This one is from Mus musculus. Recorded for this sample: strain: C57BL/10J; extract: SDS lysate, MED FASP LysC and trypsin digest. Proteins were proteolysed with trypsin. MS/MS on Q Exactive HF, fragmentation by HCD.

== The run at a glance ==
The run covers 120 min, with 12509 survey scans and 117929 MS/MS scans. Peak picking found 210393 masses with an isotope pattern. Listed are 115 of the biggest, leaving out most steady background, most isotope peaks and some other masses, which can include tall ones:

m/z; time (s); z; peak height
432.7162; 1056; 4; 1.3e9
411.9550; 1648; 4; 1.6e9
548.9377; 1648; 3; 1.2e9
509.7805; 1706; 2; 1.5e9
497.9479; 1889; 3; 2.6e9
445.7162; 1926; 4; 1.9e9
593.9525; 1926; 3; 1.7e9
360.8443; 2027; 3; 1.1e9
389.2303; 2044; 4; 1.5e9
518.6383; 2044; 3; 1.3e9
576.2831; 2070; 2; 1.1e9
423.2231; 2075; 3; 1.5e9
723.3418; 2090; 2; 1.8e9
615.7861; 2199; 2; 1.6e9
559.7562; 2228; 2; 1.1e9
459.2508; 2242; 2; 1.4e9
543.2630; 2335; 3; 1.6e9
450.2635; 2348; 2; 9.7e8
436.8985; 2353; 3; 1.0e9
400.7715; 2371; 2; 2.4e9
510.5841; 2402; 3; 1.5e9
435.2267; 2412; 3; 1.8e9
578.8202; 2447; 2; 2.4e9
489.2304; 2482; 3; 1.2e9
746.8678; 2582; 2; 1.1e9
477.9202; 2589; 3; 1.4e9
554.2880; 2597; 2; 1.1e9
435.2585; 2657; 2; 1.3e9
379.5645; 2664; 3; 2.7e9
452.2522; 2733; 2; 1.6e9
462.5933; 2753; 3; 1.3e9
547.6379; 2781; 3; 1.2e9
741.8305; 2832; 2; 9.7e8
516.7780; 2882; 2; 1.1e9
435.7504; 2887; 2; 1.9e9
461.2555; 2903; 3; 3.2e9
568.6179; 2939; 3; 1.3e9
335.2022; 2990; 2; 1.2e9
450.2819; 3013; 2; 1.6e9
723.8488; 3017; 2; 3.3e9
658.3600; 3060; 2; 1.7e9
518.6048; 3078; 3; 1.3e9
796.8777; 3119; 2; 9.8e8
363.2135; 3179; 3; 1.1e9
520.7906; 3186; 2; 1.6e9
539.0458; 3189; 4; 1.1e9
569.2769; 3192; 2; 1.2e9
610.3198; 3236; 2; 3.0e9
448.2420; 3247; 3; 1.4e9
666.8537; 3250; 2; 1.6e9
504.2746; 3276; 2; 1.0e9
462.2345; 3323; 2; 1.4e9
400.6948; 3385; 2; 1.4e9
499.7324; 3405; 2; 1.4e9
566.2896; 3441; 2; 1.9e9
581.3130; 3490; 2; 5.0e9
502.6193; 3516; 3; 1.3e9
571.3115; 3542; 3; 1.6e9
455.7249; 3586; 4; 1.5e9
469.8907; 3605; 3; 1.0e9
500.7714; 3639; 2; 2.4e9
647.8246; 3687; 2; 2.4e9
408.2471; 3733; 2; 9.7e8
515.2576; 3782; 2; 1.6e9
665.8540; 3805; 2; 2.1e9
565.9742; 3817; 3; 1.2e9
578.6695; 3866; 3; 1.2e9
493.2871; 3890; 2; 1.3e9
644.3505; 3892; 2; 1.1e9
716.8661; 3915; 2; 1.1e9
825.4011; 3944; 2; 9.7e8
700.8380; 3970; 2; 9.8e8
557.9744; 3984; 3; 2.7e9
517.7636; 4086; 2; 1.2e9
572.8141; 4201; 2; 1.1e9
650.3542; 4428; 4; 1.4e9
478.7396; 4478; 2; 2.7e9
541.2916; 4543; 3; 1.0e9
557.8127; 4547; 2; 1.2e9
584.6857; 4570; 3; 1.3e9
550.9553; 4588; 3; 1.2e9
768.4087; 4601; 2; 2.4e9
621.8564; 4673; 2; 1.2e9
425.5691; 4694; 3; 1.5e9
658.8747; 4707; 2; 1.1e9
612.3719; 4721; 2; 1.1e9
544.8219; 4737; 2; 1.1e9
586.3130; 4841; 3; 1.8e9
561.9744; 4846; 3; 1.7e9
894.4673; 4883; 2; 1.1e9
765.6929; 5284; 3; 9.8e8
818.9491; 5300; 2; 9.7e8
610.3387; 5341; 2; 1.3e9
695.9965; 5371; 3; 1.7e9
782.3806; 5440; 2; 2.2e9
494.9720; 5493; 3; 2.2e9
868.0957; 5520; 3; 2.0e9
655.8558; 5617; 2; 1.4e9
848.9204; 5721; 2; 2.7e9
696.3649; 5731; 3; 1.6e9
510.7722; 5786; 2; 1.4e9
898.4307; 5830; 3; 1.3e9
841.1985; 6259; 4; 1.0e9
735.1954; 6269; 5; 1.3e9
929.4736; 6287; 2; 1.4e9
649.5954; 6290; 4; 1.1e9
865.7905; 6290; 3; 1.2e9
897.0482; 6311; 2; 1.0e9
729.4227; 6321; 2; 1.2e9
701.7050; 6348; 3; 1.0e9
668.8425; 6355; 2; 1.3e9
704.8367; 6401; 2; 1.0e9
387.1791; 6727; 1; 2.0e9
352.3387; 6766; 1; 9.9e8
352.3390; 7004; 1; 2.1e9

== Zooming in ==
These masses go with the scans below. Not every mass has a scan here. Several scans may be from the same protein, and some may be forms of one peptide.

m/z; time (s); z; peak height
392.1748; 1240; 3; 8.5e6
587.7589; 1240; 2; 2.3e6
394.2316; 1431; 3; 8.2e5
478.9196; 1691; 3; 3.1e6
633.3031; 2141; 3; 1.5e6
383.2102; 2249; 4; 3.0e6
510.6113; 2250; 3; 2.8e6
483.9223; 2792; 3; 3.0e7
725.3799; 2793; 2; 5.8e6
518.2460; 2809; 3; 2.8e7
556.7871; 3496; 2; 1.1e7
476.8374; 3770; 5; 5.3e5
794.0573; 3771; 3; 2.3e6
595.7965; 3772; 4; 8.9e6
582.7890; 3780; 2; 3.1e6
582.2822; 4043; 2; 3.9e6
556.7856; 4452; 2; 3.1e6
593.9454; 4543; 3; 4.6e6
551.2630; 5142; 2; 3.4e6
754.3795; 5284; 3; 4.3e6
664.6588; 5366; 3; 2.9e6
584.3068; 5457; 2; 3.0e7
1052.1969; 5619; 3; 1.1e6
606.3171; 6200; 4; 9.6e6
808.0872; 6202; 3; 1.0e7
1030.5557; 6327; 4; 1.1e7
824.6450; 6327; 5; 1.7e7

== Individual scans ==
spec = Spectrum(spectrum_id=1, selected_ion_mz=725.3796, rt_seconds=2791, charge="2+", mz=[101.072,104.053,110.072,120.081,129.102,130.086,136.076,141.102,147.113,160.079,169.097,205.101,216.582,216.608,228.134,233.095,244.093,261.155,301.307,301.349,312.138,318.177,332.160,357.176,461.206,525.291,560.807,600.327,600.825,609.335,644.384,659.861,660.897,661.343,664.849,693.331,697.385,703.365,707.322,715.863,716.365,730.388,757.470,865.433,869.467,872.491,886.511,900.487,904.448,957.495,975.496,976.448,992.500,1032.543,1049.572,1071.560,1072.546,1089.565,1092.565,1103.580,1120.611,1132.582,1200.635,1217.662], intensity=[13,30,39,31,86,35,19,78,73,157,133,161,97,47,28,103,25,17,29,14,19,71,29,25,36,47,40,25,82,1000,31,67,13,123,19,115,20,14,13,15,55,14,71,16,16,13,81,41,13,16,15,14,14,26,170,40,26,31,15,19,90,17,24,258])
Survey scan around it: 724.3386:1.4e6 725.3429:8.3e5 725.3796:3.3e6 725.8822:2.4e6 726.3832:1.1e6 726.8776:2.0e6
Proposed sequence: MTPAYEIRAVGNK (0.99)
Matched peaks:
104.053: M immonium
129.102: y1-H2O
130.086: y1-NH3
136.076: Y immonium
141.102: internal PA-CO
147.113: y1
169.097: internal PA
205.101: a2
228.134: internal AVG
233.095: b2
261.155: y2
312.138: b3-H2O
318.177: y3
332.160: internal PAY
461.206: internal PAYE
525.291: y9^2
560.807: y10^2
600.327: y11-H2O^2
600.825: y11-NH3^2
609.335: y11^2
644.384: y6
659.861: y12^2
730.388: internal PAYEIR
757.470: y7
886.511: y8
1032.543: y9-NH3
1049.572: y9
1103.580: y10-NH3
1120.611: y10
1132.582: b10
1200.635: y11-NH3
1217.662: y11

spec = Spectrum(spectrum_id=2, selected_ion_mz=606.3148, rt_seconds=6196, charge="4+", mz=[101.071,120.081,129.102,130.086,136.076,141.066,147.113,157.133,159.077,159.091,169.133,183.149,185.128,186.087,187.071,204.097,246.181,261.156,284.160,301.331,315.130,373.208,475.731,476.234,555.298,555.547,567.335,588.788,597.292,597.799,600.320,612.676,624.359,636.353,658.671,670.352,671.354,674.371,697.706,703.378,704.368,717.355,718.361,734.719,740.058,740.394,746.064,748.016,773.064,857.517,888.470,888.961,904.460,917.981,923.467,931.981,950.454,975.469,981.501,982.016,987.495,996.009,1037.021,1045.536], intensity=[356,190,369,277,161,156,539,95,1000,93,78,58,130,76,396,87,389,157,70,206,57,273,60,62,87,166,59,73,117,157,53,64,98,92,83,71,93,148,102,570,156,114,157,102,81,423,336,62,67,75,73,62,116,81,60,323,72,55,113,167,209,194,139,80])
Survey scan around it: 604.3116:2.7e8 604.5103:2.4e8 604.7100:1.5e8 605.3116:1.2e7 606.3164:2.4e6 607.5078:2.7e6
Proposed sequence: DAQSNAARDFVNYLVRINEVK (0.99)
Matched peaks:
101.071: Q immonium
120.081: F immonium
129.102: y1-H2O
130.086: y1-NH3
136.076: Y immonium
147.113: y1
159.077: a2
186.087: internal NA
187.071: b2
246.181: y2
315.130: b3
567.335: y9^2
612.676: y15^3
624.359: y10^2
636.353: y16^3
674.371: y17^3
703.378: y18^3
746.064: y19^3
857.517: y7

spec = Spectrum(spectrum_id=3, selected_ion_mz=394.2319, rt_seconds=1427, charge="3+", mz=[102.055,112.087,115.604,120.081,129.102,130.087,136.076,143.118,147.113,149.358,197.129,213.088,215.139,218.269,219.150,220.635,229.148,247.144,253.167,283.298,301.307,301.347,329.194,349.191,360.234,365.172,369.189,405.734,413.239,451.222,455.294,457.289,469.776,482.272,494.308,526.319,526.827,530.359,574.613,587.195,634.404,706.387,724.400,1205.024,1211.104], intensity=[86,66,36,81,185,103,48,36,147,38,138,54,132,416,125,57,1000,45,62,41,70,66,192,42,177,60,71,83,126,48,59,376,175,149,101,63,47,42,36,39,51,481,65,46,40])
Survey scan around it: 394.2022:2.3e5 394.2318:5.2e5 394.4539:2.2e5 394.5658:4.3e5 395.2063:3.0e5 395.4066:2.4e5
Proposed sequence: ELLRPDPGRK (0.99)
Matched peaks:
102.055: a1
112.087: R-NH3 immonium
129.102: y1-H2O
130.087: y1-NH3
147.113: y1
213.088: internal PD
215.139: a2
220.635: y4-NH3^2
229.148: y4^2
360.234: y3
369.189: internal RPD
413.239: y7^2
457.289: y4
469.776: y8^2
482.272: internal LRPD
494.308: b4-H2O
526.319: y9^2
706.387: b6-H2O
724.400: b6

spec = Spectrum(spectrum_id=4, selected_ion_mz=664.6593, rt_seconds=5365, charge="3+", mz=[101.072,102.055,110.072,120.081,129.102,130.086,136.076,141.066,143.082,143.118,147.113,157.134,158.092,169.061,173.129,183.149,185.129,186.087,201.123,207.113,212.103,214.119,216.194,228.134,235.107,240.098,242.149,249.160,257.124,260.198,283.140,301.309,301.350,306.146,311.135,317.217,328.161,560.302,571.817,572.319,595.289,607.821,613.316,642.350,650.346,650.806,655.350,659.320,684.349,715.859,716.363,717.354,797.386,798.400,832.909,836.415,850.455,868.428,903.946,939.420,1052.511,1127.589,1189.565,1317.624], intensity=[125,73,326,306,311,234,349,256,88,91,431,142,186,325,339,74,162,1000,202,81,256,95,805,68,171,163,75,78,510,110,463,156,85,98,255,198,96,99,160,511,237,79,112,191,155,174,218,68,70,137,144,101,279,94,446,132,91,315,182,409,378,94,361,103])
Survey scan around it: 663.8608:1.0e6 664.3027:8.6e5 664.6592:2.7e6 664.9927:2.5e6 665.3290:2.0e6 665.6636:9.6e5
Proposed sequence: ANAAAYLQHLCFENEGIK (0.99)
Matched peaks:
101.072: Q immonium
102.055: E immonium
110.072: H immonium
120.081: F immonium
129.102: y1-H2O
130.086: y1-NH3
136.076: Y immonium
143.082: internal AA
147.113: y1
158.092: a2
169.061: b2-NH3
186.087: b2
207.113: internal AY-CO
214.119: internal AAA
235.107: internal AY
240.098: b3-NH3
242.149: internal LQ
257.124: b3
260.198: y2
306.146: internal AAY
311.135: b4-NH3
317.217: y3
328.161: b4
560.302: y5
595.289: y10^2
650.806: y11-NH3^2
659.320: y11^2
715.859: y12^2
716.363: y12^2+i
797.386: y13^2
832.909: y14^2
836.415: y7
868.428: y15^2
903.946: y16^2
939.420: y8
1052.511: y9
1189.565: y10
1317.624: y11

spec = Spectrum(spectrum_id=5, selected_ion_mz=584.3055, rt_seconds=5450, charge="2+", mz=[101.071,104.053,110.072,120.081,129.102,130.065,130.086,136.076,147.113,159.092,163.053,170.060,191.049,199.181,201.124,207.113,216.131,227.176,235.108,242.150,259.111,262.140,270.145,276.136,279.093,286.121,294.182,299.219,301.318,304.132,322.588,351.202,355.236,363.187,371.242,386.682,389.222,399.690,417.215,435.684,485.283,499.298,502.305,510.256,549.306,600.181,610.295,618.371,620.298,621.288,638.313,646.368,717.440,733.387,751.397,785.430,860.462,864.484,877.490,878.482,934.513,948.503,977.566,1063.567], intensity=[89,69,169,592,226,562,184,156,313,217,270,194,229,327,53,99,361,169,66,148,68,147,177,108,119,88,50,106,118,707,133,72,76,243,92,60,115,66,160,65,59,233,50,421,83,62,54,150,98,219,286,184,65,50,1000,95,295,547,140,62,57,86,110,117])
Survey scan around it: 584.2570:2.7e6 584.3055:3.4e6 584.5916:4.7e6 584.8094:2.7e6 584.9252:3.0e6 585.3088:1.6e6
Proposed sequence: SCLLLQFTDK (0.99)
Matched peaks:
101.071: Q immonium
120.081: F immonium
129.102: y1-H2O
130.086: y1-NH3
147.113: y1
163.053: a2
191.049: b2
199.181: internal LL-CO
227.176: internal LL
242.150: internal LQ
262.140: y2
276.136: a3
286.121: b3-H2O
304.132: b3
355.236: internal LLQ
363.187: y3
389.222: a4
417.215: b4
502.305: internal LLQF
510.256: y4
620.298: y5-H2O
621.288: y5-NH3
638.313: y5
733.387: y6-H2O
751.397: y6
864.484: y7
977.566: y8

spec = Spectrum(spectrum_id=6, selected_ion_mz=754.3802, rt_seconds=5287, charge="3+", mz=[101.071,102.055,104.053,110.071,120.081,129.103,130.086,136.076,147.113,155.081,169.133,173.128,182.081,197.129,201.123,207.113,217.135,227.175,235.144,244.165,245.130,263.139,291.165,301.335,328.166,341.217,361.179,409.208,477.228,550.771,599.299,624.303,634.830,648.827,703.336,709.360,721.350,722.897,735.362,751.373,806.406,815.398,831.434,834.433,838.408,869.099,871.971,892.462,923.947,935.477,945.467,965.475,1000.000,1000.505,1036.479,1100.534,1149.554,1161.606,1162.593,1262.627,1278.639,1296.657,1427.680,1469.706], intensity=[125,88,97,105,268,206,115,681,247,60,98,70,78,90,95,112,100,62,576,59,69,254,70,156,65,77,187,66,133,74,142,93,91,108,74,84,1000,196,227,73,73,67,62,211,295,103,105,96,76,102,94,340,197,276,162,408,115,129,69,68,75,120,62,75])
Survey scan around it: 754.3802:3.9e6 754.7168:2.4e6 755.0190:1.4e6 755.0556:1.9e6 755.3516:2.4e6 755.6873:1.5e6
Proposed sequence: YVESPRVPGDPVMIPFGEGSK (0.99)
Matched peaks:
102.055: E immonium
104.053: M immonium
120.081: F immonium
129.103: y1-H2O
130.086: y1-NH3
136.076: Y immonium
147.113: y1
155.081: internal PG
169.133: internal VP-CO
197.129: internal VP
235.144: a2
245.130: b2-H2O
263.139: b2
291.165: y3
328.166: internal PVM
361.179: y7^2
409.208: y8-NH3^2
477.228: y5
550.771: b10^2
599.299: b11^2
624.303: y6
648.827: b12^2
703.336: y7-H2O
721.350: y7
831.434: b7
834.433: y8
935.477: y18^2
965.475: y9
1000.000: y19^2
1000.505: y19^2+i
1100.534: b10
1161.606: y11
1278.639: b12-H2O
1296.657: b12

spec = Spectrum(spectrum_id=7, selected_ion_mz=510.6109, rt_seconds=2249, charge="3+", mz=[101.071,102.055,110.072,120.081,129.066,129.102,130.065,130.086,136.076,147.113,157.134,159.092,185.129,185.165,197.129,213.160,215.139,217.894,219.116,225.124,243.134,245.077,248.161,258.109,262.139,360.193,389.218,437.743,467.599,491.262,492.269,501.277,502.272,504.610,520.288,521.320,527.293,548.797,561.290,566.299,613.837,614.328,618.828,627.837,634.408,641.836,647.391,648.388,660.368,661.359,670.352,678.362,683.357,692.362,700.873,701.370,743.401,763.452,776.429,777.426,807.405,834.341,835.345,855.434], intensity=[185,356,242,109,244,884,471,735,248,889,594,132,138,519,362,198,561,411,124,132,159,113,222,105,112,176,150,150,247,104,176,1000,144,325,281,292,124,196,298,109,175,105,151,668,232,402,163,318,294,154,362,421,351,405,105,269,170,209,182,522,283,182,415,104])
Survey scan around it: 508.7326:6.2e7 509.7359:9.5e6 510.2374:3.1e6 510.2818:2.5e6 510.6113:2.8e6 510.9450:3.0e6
Proposed sequence: ELRGALQRDGWTK (0.99)
Matched peaks:
101.071: Q immonium
102.055: a1
129.102: y1-H2O
130.086: y1-NH3
147.113: y1
159.092: W immonium
215.139: a2
225.124: b2-H2O
243.134: b2
248.161: y2
467.599: y12^3
491.262: y4
502.272: y8^2
504.610: p-H2O^3
520.288: b9^2
527.293: b5
548.797: b10^2
566.299: y10^2
641.836: b11^2
683.357: b12-H2O^2
692.362: b12^2

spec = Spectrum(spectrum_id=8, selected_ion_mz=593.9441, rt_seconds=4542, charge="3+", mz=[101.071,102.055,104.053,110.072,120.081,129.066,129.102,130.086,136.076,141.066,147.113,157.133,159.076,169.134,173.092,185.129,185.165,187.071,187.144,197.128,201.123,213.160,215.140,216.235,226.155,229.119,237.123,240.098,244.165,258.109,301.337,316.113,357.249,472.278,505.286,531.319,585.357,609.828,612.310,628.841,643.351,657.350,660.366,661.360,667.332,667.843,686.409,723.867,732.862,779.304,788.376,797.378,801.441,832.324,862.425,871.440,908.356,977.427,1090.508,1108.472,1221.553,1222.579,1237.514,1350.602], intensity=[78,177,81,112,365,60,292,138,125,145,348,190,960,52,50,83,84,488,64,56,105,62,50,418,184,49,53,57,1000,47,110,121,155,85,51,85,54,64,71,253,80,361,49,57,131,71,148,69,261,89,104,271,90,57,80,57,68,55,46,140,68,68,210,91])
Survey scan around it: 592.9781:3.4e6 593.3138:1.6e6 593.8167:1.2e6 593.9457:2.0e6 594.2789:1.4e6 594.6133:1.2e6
Proposed sequence: DAEMDRNFDTLDLPK (0.99)
Matched peaks:
102.055: E immonium
104.053: M immonium
120.081: F immonium
129.102: y1-H2O
130.086: y1-NH3
147.113: y1
159.076: a2
187.071: b2
187.144: internal TL-CO
197.128: internal TL-H2O
201.123: internal LD-CO
215.140: internal TL
226.155: y2-H2O
229.119: internal LD
244.165: y2
316.113: b3
357.249: y3
472.278: y4
585.357: y5
609.828: y10^2
667.332: y11^2
686.409: y6
732.862: y12^2
788.376: y13-H2O^2
797.378: y13^2
801.441: y7
832.324: b7

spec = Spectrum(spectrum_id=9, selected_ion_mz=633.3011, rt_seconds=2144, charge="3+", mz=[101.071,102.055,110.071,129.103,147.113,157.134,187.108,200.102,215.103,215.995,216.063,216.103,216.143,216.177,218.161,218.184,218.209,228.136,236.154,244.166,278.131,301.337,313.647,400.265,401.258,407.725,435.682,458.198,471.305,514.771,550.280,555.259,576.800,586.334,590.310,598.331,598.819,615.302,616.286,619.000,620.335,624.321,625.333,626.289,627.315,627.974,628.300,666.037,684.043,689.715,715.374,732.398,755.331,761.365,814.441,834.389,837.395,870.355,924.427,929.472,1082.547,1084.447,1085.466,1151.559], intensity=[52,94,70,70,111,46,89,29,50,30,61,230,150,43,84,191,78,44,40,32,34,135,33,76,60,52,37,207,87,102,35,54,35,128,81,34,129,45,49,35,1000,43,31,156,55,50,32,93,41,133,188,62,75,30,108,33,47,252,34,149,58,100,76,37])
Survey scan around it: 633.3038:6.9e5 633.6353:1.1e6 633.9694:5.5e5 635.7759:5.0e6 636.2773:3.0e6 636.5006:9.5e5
Proposed sequence: RADDPAEDVDVEDAPRK (0.99)
Matched peaks:
102.055: E immonium
129.103: y1-H2O
147.113: y1
236.154: y4^2
278.131: b5^2
313.647: b6^2
400.265: y3
407.725: y7^2
435.682: b8^2
458.198: b4
471.305: y4
514.771: y9^2
555.259: b5
586.334: y5
626.289: b6
628.300: y11-NH3^2
715.374: y6
755.331: b7
814.441: y7
870.355: b8
929.472: y8
1084.447: b10

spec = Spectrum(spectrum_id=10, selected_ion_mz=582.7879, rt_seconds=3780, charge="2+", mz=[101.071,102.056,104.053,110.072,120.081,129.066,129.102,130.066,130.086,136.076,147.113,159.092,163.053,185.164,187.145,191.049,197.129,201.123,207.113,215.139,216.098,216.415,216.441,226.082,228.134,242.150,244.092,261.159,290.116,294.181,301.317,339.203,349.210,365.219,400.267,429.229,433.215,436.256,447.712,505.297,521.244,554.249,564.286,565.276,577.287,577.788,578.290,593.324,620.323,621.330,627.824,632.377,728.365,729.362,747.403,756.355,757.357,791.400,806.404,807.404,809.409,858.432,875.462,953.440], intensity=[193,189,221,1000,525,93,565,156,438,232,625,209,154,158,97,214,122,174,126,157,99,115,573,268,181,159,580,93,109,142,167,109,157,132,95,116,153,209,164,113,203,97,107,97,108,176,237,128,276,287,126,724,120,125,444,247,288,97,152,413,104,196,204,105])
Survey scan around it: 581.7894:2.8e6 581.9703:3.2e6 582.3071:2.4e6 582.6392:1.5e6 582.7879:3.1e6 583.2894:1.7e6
Proposed sequence: SCVQDPVAAFK (0.99)
Matched peaks:
101.071: Q immonium
120.081: F immonium
129.102: y1-H2O
130.086: y1-NH3
147.113: y1
163.053: a2
191.049: b2
242.150: internal VAA
290.116: b3
294.181: y2
339.203: internal PVAA
365.219: y3
429.229: y8-H2O^2
436.256: y4
632.377: y6
747.403: y7
858.432: y8-NH3
875.462: y8

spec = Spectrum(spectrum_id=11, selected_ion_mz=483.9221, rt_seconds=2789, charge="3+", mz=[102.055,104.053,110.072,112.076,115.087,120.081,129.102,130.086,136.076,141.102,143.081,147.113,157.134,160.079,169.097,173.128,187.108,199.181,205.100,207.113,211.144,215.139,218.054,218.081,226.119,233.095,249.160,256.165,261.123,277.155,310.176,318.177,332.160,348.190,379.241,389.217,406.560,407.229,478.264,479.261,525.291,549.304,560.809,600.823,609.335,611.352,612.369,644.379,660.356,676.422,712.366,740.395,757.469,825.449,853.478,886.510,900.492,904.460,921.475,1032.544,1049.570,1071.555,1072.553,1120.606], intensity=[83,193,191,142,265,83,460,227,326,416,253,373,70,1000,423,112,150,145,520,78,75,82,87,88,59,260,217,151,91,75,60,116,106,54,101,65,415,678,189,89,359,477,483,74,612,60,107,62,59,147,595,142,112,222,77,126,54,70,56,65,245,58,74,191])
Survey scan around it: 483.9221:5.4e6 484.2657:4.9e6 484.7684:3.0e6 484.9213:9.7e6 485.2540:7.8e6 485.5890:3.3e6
Same neutral mass as scan 1, in a different charge state and at about the same time. The peaks in common include scan 1's y6, y7, y8, y9, y9^2, y10, y10^2 and y11^2.
Proposed sequence: MTPAYEIRAVGNK (0.99)
Matched peaks:
102.055: E immonium
104.053: M immonium
129.102: y1-H2O
130.086: y1-NH3
136.076: Y immonium
147.113: y1
205.100: a2
233.095: b2
318.177: y3
332.160: internal PAY
379.241: y7^2
406.560: y11^3
525.291: y9^2
560.809: y10^2
600.823: y11-NH3^2
609.335: y11^2
644.379: y6
757.469: y7
886.510: y8
1032.544: y9-NH3
1049.570: y9
1120.606: y10
Probable second peptide in the scan: AALYAAPYK (2+, m/z 484.27): b2 143.081, b3 256.165, y2 310.176, y3 407.229, y4 478.264, y5 549.304, y6 712.366, y7 825.449

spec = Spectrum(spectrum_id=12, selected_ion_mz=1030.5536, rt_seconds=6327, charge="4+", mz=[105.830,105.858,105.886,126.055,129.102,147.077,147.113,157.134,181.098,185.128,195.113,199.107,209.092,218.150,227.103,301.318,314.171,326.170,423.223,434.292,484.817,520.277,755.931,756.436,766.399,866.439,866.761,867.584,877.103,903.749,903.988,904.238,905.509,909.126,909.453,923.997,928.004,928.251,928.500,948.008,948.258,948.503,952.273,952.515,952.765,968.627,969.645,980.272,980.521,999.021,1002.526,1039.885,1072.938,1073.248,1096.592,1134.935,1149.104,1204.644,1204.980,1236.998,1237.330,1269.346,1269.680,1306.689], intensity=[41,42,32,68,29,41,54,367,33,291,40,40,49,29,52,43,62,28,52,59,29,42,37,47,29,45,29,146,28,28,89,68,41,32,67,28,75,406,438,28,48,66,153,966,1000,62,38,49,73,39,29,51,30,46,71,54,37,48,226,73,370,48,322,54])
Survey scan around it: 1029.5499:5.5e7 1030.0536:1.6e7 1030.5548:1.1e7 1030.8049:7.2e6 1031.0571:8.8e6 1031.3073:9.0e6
Proposed sequence: AIEPPPLDAVIEAEHTLRELDALDANDELTPLGRILAK (0.90)
Matched peaks:
129.102: y1-H2O
147.113: y1
157.134: a2
185.128: b2
218.150: y2
314.171: b3
434.292: y8^2
484.817: y9^2
755.931: y14^2
756.436: y14^2+i
867.584: y8
905.509: y17^2
968.627: y9
1204.644: y33^3
1236.998: y34^3
1269.346: y35^3

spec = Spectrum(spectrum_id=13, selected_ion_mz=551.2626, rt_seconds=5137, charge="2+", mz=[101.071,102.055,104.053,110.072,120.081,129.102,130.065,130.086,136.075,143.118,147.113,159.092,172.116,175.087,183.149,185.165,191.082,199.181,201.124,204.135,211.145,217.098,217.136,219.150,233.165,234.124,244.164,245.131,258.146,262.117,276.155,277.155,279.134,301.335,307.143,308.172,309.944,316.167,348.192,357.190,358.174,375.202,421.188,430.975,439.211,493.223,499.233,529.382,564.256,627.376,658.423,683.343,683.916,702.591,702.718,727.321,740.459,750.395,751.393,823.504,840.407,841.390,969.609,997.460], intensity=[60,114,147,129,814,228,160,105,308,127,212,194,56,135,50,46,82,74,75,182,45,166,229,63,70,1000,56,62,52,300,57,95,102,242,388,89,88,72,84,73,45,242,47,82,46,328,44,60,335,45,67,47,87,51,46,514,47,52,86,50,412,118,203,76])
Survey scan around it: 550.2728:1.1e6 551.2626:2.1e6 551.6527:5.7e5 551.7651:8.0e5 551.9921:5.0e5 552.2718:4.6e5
Proposed sequence: NFLYAWCGK (0.99)
Matched peaks:
120.081: F immonium
129.102: y1-H2O
130.086: y1-NH3
136.075: Y immonium
147.113: y1
159.092: W immonium
204.135: y2
234.124: a2
262.117: b2
277.155: internal LY
307.143: y3
348.192: internal LYA
357.190: b3-H2O
358.174: b3-NH3
375.202: b3
421.188: internal YAW
493.223: y4
564.256: y5
727.321: y6
840.407: y7

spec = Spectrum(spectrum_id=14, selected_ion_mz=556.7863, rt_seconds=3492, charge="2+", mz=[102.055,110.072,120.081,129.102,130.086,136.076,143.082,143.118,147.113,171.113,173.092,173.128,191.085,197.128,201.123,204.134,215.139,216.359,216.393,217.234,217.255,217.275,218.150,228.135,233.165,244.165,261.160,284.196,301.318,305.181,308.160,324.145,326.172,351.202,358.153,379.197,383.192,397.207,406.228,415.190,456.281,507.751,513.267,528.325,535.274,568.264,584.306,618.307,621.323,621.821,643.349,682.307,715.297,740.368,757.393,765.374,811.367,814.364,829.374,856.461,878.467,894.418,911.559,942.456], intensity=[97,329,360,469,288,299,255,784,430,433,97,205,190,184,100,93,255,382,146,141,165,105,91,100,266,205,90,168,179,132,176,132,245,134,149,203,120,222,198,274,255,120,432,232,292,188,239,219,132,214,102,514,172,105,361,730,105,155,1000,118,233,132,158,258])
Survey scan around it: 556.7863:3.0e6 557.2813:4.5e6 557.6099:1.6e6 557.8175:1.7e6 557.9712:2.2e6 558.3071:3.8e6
Proposed sequence: GLIFM(ox)ETSAK (0.99)
Matched peaks:
102.055: E immonium
120.081: F immonium
129.102: y1-H2O
130.086: y1-NH3
143.118: a2
147.113: y1
171.113: b2
201.123: y2-NH3
218.150: y2
284.196: b3
305.181: y3
383.192: y7-CH4SO^2
406.228: y4
415.190: y7^2
535.274: y5
618.307: y6-CH4SO
682.307: y6
765.374: y7-CH4SO
811.367: y7-H2O
829.374: y7
942.456: y8

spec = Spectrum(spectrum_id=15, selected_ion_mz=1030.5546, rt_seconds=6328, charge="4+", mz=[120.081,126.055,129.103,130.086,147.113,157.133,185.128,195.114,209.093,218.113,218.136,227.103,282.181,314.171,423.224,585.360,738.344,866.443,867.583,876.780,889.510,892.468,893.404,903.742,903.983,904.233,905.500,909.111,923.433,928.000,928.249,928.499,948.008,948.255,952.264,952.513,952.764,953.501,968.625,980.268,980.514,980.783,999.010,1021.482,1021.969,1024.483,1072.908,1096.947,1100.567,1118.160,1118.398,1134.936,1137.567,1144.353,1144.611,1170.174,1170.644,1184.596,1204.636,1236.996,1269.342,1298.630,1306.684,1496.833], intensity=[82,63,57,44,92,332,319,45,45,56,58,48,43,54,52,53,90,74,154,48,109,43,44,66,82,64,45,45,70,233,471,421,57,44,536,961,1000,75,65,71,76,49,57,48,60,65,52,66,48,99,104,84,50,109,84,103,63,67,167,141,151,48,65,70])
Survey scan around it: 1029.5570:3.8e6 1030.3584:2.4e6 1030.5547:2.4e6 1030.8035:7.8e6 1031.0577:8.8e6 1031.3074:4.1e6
Same precursor as scan 12 and at about the same time. Recurring here: that scan's b3, y1, y8, y9, y17^2, y33^3, y34^3 and y35^3.
Proposed sequence: AIEPPPLDAVIEAEHTLRELDALDANDELTPLGRILAK (0.60)
Matched peaks:
129.103: y1-H2O
130.086: y1-NH3
147.113: y1
157.133: a2
185.128: b2
314.171: b3
867.583: y8
905.500: y17^2
952.264: y35^4
952.513: y35^4+i
952.764: y35^4+2i
968.625: y9
1204.636: y33^3
1236.996: y34^3
1269.342: y35^3

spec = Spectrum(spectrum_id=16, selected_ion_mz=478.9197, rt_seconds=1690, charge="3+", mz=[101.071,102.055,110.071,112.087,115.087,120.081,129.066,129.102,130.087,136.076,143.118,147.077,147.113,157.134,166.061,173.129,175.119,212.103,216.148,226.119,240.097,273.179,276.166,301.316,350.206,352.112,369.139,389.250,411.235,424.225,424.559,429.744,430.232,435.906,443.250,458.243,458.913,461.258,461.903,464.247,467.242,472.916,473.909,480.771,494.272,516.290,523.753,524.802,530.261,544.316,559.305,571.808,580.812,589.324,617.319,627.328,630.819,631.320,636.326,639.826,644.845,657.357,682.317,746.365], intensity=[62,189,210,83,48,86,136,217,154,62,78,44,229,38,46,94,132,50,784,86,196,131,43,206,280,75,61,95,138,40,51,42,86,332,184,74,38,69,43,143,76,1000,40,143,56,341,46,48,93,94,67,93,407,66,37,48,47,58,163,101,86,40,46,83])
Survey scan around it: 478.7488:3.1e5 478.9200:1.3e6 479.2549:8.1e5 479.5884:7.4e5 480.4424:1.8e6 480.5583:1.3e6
Proposed sequence: EQEARFERLTR (0.99)
Matched peaks:
101.071: Q immonium
102.055: a1
112.087: R-NH3 immonium
120.081: F immonium
175.119: y1
240.097: b2-H2O
273.179: y4^2
276.166: y2
350.206: y8^3
369.139: b3-H2O
389.250: y3
411.235: y6^2
435.906: y10^3
472.916: p-H2O^3
480.771: y7-NH3^2
516.290: y8-NH3^2
523.753: b8^2
524.802: y8^2
580.812: y9-NH3^2
589.324: y9^2
630.819: b10^2
631.320: b10^2+i
644.845: y10-NH3^2

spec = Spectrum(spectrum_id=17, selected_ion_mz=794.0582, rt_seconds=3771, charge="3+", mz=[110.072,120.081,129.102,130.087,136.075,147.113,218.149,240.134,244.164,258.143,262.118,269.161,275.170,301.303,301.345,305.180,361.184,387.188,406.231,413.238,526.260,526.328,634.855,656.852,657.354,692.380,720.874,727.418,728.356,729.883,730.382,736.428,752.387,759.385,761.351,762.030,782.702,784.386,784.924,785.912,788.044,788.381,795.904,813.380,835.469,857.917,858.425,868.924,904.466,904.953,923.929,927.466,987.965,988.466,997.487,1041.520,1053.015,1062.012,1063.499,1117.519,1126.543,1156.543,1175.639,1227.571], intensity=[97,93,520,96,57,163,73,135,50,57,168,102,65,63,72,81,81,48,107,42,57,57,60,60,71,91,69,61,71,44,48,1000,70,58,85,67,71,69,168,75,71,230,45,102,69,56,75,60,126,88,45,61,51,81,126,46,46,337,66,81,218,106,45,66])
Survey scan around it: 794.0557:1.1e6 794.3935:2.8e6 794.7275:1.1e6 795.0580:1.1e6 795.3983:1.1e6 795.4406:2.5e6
Compared with scan 14, this peptide measures about 1267.59 Da heavier. Recurring here: scan 14's y1, y2, y3 and y4.
Proposed sequence: KEEGEAFAREHGLIFMETSAK (0.99)
Matched peaks:
110.072: H immonium
120.081: F immonium
129.102: y1-H2O
130.087: y1-NH3
147.113: y1
218.149: y2
240.134: b2-H2O
258.143: b2
305.180: y3
387.188: b3
406.231: y4
784.386: b14^2
788.044: p-H2O^3
788.381: p-NH3^3
813.380: y7
857.917: b15^2
858.425: b15^2+i
904.466: y16^2
987.965: b17^2
988.466: b17^2+i
997.487: y18^2
1053.015: y19-H2O^2
1062.012: y19^2
1117.519: b20^2
1126.543: y20^2

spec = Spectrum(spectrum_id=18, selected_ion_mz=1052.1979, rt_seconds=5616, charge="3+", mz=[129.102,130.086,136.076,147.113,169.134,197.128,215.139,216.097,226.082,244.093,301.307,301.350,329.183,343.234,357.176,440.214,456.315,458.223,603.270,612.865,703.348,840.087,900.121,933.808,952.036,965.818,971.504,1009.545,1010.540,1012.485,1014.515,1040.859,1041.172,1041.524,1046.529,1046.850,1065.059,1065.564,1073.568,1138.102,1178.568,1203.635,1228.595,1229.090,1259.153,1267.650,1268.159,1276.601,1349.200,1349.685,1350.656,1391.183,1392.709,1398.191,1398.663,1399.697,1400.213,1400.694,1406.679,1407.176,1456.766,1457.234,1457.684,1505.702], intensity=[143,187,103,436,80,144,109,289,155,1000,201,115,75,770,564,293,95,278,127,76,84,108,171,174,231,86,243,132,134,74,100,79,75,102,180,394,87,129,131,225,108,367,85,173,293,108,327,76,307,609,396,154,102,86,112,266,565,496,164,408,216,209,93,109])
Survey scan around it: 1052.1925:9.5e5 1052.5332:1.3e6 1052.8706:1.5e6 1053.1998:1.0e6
Proposed sequence: NELTYQMEQDHNLQSVLQERELLPVK (0.99)
Matched peaks:
129.102: y1-H2O
130.086: y1-NH3
136.076: Y immonium
147.113: y1
169.134: internal PV-CO
197.128: internal PV
215.139: internal LT
216.097: a2
226.082: b2-H2O
244.093: b2
329.183: a3
343.234: y3
357.176: b3
440.214: b4-H2O
456.315: y4
458.223: b4
603.270: b5-H2O
612.865: y10^2
952.036: y16^2
1009.545: y17^2
1046.529: p-NH3^3
1065.059: y18-NH3^2
1065.564: y18-NH3^2+i
1073.568: y18^2
1138.102: y19^2
1203.635: y20^2
1229.090: b20^2
1259.153: y21-NH3^2
1267.650: y21^2
1349.200: y22^2
1391.183: y23-NH3^2
1398.191: b23-NH3^2
1399.697: y23^2
1406.679: b23^2
1407.176: b23^2+i

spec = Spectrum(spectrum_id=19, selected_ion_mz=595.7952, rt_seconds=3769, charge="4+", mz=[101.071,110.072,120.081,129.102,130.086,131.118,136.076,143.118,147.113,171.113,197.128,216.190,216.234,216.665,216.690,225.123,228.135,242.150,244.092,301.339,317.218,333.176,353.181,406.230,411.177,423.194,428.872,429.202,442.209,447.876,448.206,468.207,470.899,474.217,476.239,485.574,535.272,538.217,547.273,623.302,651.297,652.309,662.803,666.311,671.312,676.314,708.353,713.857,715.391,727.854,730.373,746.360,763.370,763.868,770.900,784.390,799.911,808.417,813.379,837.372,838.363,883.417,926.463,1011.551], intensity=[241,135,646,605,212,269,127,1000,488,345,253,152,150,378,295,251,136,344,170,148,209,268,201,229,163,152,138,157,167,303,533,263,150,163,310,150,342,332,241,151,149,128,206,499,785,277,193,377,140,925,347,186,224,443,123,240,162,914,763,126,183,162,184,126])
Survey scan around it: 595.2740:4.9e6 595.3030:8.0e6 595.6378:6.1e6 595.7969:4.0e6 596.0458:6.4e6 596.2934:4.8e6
The same neutral mass as scan 17, in a different charge state and at about the same time. The peaks in common include that scan's b14^2, y1, y4 and y7.
Proposed sequence: KEEGEAFAREHGLIFMETSAK (0.90)
Matched peaks:
110.072: H immonium
120.081: F immonium
129.102: y1-H2O
130.086: y1-NH3
147.113: y1
406.230: y4
428.872: b11^3
429.202: b11^3+i
447.876: b12^3
485.574: b13^3
535.272: y5
662.803: b12-NH3^2
666.311: y6
671.312: b12^2
708.353: y19^3
727.854: b13^2
784.390: b14^2
813.379: y7
926.463: y8

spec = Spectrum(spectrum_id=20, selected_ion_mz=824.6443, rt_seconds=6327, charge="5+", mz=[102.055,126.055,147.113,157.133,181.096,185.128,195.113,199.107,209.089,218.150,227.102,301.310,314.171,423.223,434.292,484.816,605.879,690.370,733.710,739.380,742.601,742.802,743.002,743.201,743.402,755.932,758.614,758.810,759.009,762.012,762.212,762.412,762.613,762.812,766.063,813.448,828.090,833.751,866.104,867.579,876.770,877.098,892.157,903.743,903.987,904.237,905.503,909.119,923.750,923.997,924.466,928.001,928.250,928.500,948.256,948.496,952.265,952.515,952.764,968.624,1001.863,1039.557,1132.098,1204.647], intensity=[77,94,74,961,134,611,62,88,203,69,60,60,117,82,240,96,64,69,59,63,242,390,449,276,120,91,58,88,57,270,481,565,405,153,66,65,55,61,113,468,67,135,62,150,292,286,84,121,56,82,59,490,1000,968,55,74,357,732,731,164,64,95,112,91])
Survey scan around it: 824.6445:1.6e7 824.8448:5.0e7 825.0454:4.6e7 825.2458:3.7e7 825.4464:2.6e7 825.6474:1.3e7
Same neutral mass as scan 12, at another charge and at about the same time. Shared peaks include scan 12's y2, y8, y8^2, y9, y9^2, y14^2, y17^2 and y33^3.
Proposed sequence: AIEPPPLDAVIEAEHTLRELDALDANDELTPLGRILAK (0.90)
Matched peaks:
102.055: E immonium
147.113: y1
157.133: a2
185.128: b2
218.150: y2
314.171: b3
423.223: internal PPLD
434.292: y8^2
484.816: y9^2
605.879: y11^2
755.932: y14^2
762.012: y35^5
762.212: y35^5+i
762.412: y35^5+2i
762.613: y35^5+3i
813.448: y15^2
867.579: y8
892.157: y24^3
905.503: y17^2
968.624: y9
1001.863: y27^3
1039.557: y28^3
1204.647: y33^3

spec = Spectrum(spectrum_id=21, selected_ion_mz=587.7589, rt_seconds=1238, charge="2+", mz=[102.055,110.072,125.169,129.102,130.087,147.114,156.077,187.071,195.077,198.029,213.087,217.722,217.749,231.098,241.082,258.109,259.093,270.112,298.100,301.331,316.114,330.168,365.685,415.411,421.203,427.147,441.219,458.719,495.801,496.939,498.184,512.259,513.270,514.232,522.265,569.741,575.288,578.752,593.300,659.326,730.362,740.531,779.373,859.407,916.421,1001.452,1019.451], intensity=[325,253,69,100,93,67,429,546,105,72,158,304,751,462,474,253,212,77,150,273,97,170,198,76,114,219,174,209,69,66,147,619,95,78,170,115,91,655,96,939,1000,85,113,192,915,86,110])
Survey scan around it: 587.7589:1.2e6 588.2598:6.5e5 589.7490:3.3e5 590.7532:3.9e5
Proposed sequence: EEGEAFAREH (0.99)
Matched peaks:
102.055: a1
110.072: H immonium
156.077: y1
187.071: internal EG
231.098: a2
241.082: b2-H2O
258.109: internal GEA
259.093: b2
298.100: b3-H2O
316.114: b3
330.168: y5^2
365.685: y6^2
421.203: y7-H2O^2
427.147: b4-H2O
441.219: y3
458.719: y8^2
498.184: b5-H2O
512.259: y4
514.232: y9-H2O^2
578.752: p-H2O^2
659.326: y5
730.362: y6
859.407: y7
916.421: y8
1019.451: b9

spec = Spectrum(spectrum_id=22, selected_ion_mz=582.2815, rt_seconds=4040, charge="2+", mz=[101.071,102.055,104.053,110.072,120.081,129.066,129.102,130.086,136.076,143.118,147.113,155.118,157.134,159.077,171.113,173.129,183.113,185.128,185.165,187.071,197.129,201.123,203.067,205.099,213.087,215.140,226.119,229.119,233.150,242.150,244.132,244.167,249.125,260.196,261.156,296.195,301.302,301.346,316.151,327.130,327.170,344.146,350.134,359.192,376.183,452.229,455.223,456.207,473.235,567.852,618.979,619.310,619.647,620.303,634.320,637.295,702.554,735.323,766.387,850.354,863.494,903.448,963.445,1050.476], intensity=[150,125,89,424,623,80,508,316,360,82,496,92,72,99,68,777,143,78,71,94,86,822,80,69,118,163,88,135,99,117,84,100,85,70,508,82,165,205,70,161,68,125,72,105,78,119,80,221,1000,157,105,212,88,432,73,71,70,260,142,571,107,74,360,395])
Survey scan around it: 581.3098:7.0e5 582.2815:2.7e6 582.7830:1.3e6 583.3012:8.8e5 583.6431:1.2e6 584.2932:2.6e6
Proposed sequence: LSLDDFPDNK (0.99)
Matched peaks:
120.081: F immonium
129.102: y1-H2O
130.086: y1-NH3
147.113: y1
173.129: a2
183.113: b2-H2O
201.123: b2
213.087: internal PD
229.119: internal LD
244.132: y2-NH3
261.156: y2
296.195: b3-H2O
316.151: internal SLD
327.130: internal PDN
344.146: internal LDD
376.183: y3
455.223: y4-H2O
456.207: y4-NH3
473.235: y4
620.303: y5
735.323: y6
850.354: y7
963.445: y8
1050.476: y9

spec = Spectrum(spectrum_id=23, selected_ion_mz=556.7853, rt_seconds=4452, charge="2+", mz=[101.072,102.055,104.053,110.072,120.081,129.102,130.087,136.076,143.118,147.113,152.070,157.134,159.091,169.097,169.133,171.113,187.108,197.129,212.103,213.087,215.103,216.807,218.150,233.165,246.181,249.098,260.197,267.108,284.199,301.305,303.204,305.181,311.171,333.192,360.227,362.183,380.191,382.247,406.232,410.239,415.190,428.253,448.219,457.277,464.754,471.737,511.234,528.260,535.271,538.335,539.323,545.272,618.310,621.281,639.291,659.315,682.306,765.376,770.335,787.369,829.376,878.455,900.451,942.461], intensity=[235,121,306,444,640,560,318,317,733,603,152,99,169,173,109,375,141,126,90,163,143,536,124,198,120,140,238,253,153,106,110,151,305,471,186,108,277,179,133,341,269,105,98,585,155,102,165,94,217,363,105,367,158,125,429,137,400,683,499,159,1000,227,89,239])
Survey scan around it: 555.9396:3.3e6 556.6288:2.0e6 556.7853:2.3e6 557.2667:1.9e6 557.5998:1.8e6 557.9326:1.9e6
Same precursor as scan 14, but 16 min later. Recurring here: that scan's y2, y3, y4, y5, y6, y7, y7^2 and y8.
Proposed sequence: GLIFM(ox)ETSAK (0.99)
Matched peaks:
102.055: E immonium
104.053: M immonium
120.081: F immonium
129.102: y1-H2O
130.087: y1-NH3
143.118: a2
147.113: y1
171.113: b2
218.150: y2
284.199: b3
305.181: y3
406.232: y4
415.190: y7^2
471.737: y8^2
535.271: y5
618.310: y6-CH4SO
682.306: y6
765.376: y7-CH4SO
829.376: y7
942.461: y8

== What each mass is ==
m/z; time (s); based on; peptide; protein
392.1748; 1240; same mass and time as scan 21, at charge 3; EEGEAFAREH; Rab2a (or a close relative)
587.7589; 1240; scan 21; EEGEAFAREH; Rab2a (or a close relative)
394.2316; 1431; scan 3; ELLRPDPGRK; Arvcf
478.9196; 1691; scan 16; EQEARFERLTR; Arvcf
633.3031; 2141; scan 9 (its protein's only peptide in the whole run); RADDPAEDVDVEDAPRK; Nsd2 (rests on one peptide)
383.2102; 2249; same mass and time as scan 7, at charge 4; ELRGALQRDGWTK; Arvcf
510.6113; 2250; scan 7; ELRGALQRDGWTK; Arvcf
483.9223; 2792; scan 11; MTPAYEIRAVGNK; Dhx9
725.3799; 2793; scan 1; MTPAYEIRAVGNK; Dhx9
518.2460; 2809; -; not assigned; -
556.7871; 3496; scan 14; GLIFM(ox)ETSAK; Rab2a (or a close relative)
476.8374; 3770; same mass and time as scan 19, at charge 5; KEEGEAFAREHGLIFMETSAK; Rab2a
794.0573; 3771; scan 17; KEEGEAFAREHGLIFMETSAK; Rab2a
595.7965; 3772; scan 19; KEEGEAFAREHGLIFMETSAK; Rab2a
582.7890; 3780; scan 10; SCVQDPVAAFK; Tanc1
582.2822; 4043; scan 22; LSLDDFPDNK; Tanc1
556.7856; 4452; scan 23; GLIFM(ox)ETSAK; Rab2a (or a close relative)
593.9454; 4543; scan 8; DAEMDRNFDTLDLPK; Arvcf
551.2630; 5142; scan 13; NFLYAWCGK; Dhx9
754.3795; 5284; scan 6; YVESPRVPGDPVMIPFGEGSK; Tanc1
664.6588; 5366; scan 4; ANAAAYLQHLCFENEGIK; Arvcf
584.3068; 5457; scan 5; SCLLLQFTDK; Rab2a (or a close relative)
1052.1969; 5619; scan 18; NELTYQMEQDHNLQSVLQERELLPVK; Dhx9
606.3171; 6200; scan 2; DAQSNAARDFVNYLVRINEVK; Dhx9
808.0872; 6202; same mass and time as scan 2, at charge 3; DAQSNAARDFVNYLVRINEVK; Dhx9
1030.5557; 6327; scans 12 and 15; AIEPPPLDAVIEAEHTLRELDALDANDELTPLGRILAK; a variant or close relative of Dhx9
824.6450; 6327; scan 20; AIEPPPLDAVIEAEHTLRELDALDANDELTPLGRILAK; a variant or close relative of Dhx9

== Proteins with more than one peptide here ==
- Scans 1, 2, 11, 12, 13, 18 and 20: 5 peptides of ATP-dependent RNA helicase A (Dhx9, O70133) or of its close relatives. Scan 15 may belong here too.
- Scans 3, 4, 7, 8 and 16: 5 peptides of Splicing regulator ARVCF (Arvcf, P98203). These scans cover residues 18-28, 378-395, 634-648, 835-847 and 924-933 of its 962 residues.
- Scans 5, 14, 17, 19, 21 and 23: 4 peptides of Ras-related protein Rab-2A (Rab2a, P53994). These scans cover residues 20-29 and 131-151 of its 212 residues. 3 of the peptides could also come from a close relative.
- Scans 6, 10 and 22: 3 peptides of Protein TANC1 (Tanc1, Q0VGY8). These scans cover residues 91-111, 553-563 and 642-651 of its 1856 residues.